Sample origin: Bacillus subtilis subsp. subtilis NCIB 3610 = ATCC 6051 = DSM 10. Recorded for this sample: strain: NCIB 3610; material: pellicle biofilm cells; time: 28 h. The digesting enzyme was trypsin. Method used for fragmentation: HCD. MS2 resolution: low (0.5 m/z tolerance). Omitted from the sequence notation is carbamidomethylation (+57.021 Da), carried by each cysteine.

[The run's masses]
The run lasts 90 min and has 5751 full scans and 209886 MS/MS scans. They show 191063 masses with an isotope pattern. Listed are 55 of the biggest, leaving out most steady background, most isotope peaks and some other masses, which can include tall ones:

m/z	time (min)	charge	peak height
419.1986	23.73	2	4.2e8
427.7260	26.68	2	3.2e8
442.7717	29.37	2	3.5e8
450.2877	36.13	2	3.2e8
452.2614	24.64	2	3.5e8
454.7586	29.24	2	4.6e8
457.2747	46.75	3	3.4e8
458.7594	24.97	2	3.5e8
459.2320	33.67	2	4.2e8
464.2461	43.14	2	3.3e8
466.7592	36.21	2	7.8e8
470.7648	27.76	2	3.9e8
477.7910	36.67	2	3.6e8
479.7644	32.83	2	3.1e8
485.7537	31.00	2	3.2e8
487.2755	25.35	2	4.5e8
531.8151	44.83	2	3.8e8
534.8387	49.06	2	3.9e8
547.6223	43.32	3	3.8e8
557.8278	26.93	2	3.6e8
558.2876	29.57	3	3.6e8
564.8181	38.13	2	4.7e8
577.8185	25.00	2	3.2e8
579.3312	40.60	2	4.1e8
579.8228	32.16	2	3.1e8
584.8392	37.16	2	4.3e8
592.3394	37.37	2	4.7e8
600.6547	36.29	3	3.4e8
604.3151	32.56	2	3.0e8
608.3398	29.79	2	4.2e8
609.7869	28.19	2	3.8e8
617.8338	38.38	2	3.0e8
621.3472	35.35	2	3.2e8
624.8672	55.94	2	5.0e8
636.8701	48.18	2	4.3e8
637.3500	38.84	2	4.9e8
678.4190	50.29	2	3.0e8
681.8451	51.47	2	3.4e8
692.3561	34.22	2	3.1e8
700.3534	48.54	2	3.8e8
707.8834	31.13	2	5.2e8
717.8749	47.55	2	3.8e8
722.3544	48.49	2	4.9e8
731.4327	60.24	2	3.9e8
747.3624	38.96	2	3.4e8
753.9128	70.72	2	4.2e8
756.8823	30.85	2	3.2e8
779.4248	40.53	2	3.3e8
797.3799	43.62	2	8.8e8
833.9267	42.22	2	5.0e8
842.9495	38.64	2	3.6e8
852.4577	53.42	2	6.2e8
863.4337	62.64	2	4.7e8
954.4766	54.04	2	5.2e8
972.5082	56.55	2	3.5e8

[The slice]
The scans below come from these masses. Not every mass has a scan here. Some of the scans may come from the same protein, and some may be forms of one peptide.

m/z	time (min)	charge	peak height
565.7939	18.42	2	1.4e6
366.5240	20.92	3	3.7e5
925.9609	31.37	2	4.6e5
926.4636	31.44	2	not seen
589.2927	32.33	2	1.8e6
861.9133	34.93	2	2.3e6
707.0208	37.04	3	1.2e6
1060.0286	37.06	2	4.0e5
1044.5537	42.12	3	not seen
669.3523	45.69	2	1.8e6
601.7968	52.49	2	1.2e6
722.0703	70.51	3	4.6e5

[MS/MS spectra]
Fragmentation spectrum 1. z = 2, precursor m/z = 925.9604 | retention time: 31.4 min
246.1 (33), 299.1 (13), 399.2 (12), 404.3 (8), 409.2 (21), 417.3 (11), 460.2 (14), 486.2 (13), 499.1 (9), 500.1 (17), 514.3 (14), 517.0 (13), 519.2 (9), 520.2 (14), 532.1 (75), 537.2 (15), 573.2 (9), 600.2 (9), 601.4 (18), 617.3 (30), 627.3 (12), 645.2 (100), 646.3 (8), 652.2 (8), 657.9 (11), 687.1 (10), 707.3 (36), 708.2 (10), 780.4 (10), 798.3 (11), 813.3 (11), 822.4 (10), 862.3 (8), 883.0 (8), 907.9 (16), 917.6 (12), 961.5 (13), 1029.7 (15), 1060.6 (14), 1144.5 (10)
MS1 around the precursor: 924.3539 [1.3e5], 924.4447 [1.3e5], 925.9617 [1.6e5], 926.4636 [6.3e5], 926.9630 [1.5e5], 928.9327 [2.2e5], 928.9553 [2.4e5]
Ions assigned:
| m/z | ion |
|---|---|
| 645.2 | b7 |
| 532.1 | b6 |
| 707.3 | y6 |
| 246.1 | y2 |
| 617.3 | a7 |
| 409.2 | y3 |
| 601.4 | b13++ |
| 537.2 | y4 |
| 514.3 | b6-H2O |
| 520.2 | y4-NH3 or y9++ |
| 627.3 | b7-H2O |
| 399.2 | b5-H2O |
| 813.3 | b9 |
| 417.3 | b5 |
| 657.9 | b14++ |
| 1144.5 | b12 |
| 708.2 | y6 isotope |
| 822.4 | y7 |
| 519.2 | y4-H2O |
| 646.3 | b7 isotope |
| 862.3 | y17++ |
Peptide candidates:
1. KGSGSDIPASEDGLQYVK, probability 0.99

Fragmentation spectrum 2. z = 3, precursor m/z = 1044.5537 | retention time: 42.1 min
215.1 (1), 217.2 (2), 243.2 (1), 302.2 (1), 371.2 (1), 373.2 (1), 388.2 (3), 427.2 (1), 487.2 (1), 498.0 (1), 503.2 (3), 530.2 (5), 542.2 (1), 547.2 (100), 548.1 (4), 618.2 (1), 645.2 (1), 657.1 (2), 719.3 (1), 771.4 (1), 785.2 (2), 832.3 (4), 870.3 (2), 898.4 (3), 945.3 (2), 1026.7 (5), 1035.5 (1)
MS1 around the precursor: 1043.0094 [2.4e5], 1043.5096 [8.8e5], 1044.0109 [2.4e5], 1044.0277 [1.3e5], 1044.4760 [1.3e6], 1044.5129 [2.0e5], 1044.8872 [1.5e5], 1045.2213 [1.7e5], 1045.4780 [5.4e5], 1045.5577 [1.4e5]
Ions assigned:
| m/z | ion |
|---|---|
| 530.2 | y9++ |
Peptide candidates:
1. LEWLTEYFPFIPHSNVVLCGNKNIIK, probability 0.60

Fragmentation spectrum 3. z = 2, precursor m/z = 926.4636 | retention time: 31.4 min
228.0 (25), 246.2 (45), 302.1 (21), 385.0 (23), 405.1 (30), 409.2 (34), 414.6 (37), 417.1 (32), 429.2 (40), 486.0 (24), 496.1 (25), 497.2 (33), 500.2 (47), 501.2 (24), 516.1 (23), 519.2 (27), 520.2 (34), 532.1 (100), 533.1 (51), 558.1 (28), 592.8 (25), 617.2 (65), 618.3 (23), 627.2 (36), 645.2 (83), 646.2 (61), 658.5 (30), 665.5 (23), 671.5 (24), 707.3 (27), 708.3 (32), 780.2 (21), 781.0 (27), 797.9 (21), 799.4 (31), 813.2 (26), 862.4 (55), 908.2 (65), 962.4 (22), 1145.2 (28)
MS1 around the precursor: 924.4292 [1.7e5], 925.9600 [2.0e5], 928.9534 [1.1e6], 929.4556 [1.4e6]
Ions assigned:
| m/z | ion |
|---|---|
| 532.1 | b6 |
| 645.2 | b7 |
| 246.2 | y2 |
| 627.2 | b7-H2O |
| 520.2 | y9++ or y4-NH3 |
| 409.2 | y3 |
| 417.1 | b5 |
| 781.0 | y15-H2O++ |
| 707.3 | y6 |
| 519.2 | y4-H2O |
| 228.0 | y2-H2O |
| 302.1 | a4 |
Peptide candidates:
1. KGSGSDIPASEDGLQYVK picked at isotope +1, probability 0.90

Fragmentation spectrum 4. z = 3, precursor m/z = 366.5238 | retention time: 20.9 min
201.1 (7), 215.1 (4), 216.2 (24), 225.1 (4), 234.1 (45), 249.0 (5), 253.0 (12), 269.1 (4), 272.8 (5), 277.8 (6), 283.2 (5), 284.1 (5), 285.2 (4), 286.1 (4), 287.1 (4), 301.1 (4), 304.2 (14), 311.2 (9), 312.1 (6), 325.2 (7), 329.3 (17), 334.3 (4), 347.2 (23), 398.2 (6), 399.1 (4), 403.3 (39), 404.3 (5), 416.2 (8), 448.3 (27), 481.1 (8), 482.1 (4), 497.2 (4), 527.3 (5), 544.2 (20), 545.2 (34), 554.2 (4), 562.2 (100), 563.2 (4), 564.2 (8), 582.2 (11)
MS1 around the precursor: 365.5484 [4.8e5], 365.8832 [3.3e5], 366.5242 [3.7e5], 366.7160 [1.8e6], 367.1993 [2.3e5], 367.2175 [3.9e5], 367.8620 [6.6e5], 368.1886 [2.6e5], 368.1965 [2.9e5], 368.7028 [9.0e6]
Ions assigned:
| m/z | ion |
|---|---|
| 403.3 | y3 |
| 304.2 | y2 |
| 582.2 | b5 |
| 481.1 | b4 |
| 404.3 | y3 isotope |
| 286.1 | y2-H2O |
Peptide candidates:
1. LDHDTIVER, probability 0.95

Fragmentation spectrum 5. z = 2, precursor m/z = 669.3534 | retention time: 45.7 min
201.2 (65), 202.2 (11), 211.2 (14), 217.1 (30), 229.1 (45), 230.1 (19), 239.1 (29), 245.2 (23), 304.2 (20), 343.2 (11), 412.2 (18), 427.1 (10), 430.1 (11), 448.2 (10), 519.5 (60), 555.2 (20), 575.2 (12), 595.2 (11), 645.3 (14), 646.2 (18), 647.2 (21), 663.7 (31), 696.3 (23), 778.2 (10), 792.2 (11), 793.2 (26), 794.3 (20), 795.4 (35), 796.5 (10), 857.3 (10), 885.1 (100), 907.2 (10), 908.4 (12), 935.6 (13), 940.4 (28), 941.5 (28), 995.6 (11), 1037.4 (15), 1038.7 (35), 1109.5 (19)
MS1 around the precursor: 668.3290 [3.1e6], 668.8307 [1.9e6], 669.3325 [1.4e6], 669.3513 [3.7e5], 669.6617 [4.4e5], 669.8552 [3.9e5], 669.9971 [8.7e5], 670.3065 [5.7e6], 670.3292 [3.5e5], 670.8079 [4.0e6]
Ions assigned:
| m/z | ion |
|---|---|
| 201.2 | a2 |
| 229.1 | b2 |
| 795.4 | y7 |
| 696.3 | y6 |
| 1109.5 | y10 |
| 412.2 | b4-H2O |
| 211.2 | b2-H2O |
| 908.4 | y8 |
| 995.6 | y9 |
| 343.2 | b3 |
| 595.2 | y5 |
| 430.1 | b4 |
| 796.5 | y7 isotope |
| 448.2 | y4 |
Peptide candidates:
1. DINSLVTFTAEK, probability 0.99

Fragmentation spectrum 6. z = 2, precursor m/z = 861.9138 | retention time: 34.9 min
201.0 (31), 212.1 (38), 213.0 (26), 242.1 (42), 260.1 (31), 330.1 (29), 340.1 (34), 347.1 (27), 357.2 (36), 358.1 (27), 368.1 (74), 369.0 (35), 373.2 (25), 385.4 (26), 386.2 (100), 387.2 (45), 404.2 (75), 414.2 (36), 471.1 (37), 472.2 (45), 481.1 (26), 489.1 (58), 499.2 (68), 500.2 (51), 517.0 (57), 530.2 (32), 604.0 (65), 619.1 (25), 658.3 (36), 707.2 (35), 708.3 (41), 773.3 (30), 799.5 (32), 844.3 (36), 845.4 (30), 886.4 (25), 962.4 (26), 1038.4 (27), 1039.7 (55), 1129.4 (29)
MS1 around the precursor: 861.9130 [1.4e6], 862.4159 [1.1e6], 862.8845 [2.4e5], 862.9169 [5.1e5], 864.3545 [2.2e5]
Relative to scan 1, this peptide measures about 128.09 Da lighter. Shared peaks include that scan's y6. Moved by the same mass: scan 1's b6 to 404.2 (b5 here), b7 to 517.0 (b6 here).
Ions assigned:
| m/z | ion |
|---|---|
| 404.2 | b5 |
| 499.2 | b6-H2O |
| 604.0 | y11++ |
| 517.0 | b6 |
| 707.2 | y6 |
| 1038.4 | y9 |
Peptide candidates:
1. GSGSDIPASEDGLQYVK, probability 0.90

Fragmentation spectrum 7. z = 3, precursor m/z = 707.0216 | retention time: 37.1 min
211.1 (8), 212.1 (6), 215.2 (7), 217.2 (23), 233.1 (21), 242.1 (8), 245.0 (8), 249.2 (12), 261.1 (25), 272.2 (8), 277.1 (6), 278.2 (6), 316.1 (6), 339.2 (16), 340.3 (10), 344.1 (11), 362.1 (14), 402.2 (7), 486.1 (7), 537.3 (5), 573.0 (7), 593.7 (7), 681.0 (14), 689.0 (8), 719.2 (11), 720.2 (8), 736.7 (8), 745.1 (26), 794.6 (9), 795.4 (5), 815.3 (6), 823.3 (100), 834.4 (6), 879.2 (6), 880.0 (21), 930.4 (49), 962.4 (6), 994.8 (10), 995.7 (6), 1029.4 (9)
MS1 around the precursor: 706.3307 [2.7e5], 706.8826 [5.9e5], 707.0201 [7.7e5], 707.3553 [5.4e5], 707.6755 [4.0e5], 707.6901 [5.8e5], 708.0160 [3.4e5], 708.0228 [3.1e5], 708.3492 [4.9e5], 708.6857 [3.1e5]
Ions assigned:
| m/z | ion |
|---|---|
| 823.3 | y14++ |
| 930.4 | y16++ |
| 745.1 | y12++ |
| 261.1 | b2 |
| 233.1 | a2 |
| 362.1 | b3 |
| 681.0 | y11++ |
| 344.1 | b3-H2O |
| 994.8 | y17++ |
| 794.6 | y13++ |
| 272.2 | y2-NH3 |
| 402.2 | y3 |
Peptide candidates:
1. METLGVQTNSELREELNR, probability 0.99

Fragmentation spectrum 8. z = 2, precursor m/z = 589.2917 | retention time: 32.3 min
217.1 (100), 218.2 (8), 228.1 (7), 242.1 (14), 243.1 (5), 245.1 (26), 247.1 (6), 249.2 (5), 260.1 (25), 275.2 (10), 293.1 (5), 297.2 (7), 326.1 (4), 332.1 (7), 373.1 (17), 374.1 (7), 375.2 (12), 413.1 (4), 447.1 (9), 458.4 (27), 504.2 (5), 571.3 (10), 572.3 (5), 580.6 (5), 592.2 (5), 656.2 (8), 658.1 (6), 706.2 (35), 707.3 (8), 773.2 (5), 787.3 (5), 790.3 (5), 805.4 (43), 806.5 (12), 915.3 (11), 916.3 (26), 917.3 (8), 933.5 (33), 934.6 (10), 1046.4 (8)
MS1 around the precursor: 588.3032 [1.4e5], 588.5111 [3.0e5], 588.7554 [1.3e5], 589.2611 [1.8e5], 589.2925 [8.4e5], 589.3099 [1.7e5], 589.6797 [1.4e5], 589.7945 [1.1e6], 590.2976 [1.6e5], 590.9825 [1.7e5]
Ions assigned:
| m/z | ion |
|---|---|
| 217.1 | a2 |
| 805.4 | y7 |
| 706.2 | y6 |
| 933.5 | y8 |
| 458.4 | y8-H2O++ |
| 916.3 | y8-NH3 |
| 245.1 | b2 |
| 260.1 | y2 |
| 373.1 | b3 |
| 242.1 | y2-H2O |
| 375.2 | y3 |
| 806.5 | y7 isotope |
| 915.3 | y8-H2O |
| 934.6 | y8 isotope |
| 1046.4 | y9 |
| 656.2 | b6-H2O |
| 707.3 | y6 isotope |
| 917.3 | y8-NH3 isotope |
| 504.2 | y4 |
| 787.3 | y7-H2O |
Peptide candidates:
1. MLQVDSEDLK, probability 0.99

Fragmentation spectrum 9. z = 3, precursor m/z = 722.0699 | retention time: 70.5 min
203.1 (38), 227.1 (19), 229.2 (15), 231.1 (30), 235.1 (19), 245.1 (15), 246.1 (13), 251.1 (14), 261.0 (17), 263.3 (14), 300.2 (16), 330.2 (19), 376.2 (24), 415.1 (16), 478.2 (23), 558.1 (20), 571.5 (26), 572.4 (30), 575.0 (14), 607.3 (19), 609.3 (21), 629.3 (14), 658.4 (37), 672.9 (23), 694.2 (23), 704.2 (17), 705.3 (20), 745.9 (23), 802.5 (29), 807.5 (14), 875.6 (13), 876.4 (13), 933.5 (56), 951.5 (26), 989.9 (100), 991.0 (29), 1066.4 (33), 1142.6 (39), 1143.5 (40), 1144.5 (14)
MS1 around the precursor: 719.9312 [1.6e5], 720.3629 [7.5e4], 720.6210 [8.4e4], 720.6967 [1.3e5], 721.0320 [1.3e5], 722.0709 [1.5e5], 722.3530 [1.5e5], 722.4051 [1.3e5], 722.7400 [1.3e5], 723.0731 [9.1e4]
Ions assigned:
| m/z | ion |
|---|---|
| 989.9 | y17++ |
| 1142.6 | y10 |
| 802.5 | y7 |
| 672.9 | b12-H2O++ |
| 745.9 | y13++ |
| 415.1 | b4 |
| 300.2 | b3 |
| 229.2 | y2-NH3 |
| 875.6 | y15++ |
Peptide candidates:
1. SVLDFLFSIPKDELNLSVK, probability 0.70

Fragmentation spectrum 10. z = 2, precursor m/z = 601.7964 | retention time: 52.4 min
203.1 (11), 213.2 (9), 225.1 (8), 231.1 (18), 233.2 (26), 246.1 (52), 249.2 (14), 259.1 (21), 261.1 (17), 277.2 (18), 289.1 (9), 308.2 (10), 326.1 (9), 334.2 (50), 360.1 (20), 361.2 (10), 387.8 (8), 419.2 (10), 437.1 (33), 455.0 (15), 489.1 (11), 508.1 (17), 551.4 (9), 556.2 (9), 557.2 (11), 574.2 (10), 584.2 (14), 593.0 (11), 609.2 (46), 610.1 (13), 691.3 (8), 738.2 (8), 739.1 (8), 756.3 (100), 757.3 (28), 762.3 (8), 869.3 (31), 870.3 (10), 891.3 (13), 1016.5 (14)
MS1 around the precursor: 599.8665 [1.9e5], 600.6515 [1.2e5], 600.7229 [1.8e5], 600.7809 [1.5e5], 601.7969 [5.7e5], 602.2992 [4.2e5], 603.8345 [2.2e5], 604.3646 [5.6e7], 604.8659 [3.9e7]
Ions assigned:
| m/z | ion |
|---|---|
| 756.3 | y6 |
| 246.1 | y2 |
| 334.2 | b3 |
| 609.2 | y5 |
| 869.3 | y7 |
| 757.3 | y6 isotope |
| 508.1 | y4 |
| 1016.5 | y8 |
| 610.1 | y5 isotope |
| 593.0 | prec-H2O++ |
| 870.3 | y7 isotope |
| 361.2 | y3 |
| 419.2 | a4 |
Peptide candidates:
1. GEFLFTFDAR, probability 0.99

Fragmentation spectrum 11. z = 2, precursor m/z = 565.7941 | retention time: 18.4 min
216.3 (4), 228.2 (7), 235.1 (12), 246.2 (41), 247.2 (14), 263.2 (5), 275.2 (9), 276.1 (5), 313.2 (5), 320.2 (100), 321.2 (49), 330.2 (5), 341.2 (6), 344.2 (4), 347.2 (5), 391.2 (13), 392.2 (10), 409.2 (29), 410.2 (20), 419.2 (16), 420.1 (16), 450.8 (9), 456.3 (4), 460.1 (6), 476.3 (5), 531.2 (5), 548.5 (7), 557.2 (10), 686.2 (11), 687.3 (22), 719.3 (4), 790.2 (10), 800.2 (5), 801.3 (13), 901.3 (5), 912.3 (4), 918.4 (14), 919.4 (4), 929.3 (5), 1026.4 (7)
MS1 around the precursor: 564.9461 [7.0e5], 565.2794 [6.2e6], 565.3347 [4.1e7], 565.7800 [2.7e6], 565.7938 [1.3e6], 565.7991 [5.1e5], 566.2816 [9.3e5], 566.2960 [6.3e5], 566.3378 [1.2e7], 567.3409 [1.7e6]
Ions assigned:
| m/z | ion |
|---|---|
| 918.4 | y8 |
| 790.2 | y7 |
| 450.8 | y8-H2O++ |
| 341.2 | b3 |
| 313.2 | a3 |
| 901.3 | y8-NH3 |
| 476.3 | y4 |
| 719.3 | y6 |
| 919.4 | y8 isotope |
Peptide candidates:
1. IVQANEATER, probability 0.90

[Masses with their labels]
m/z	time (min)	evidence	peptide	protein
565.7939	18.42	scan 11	IVQANEATER	kinE
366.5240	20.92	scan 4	LDHDTIVER	xkdK
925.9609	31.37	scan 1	KGSGSDIPASEDGLQYVK	xkdK
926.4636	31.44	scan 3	KGSGSDIPASEDGLQYVK picked at isotope +1	xkdK
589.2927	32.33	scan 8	MLQVDSEDLK	kinE
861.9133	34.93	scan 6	GSGSDIPASEDGLQYVK	xkdK
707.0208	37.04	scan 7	METLGVQTNSELREELNR	kinE
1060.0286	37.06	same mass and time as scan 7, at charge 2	METLGVQTNSELREELNR	kinE
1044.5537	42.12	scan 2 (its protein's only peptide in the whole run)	LEWLTEYFPFIPHSNVVLCGNKNIIK (uncertain)	yorS, if the peptide is right (rests on one peptide)
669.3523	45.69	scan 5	DINSLVTFTAEK	xkdK
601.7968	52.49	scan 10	GEFLFTFDAR	xkdK
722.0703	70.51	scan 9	SVLDFLFSIPKDELNLSVK (uncertain)	kinE, if the peptide is right

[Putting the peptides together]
- Scans 1, 3, 4, 5, 6 and 10: 5 peptides of Phage-like element PBSX protein XkdK (xkdK, P54331). These scans cover residues 318-326, 330-339, 348-359 and 391-408 of its 466 residues.
- Scans 7, 8 and 11: 3 peptides of Sporulation kinase E (kinE, O31661). These scans cover residues 1-18 and 53-72 of its 738 residues. Scan 9 may belong here too.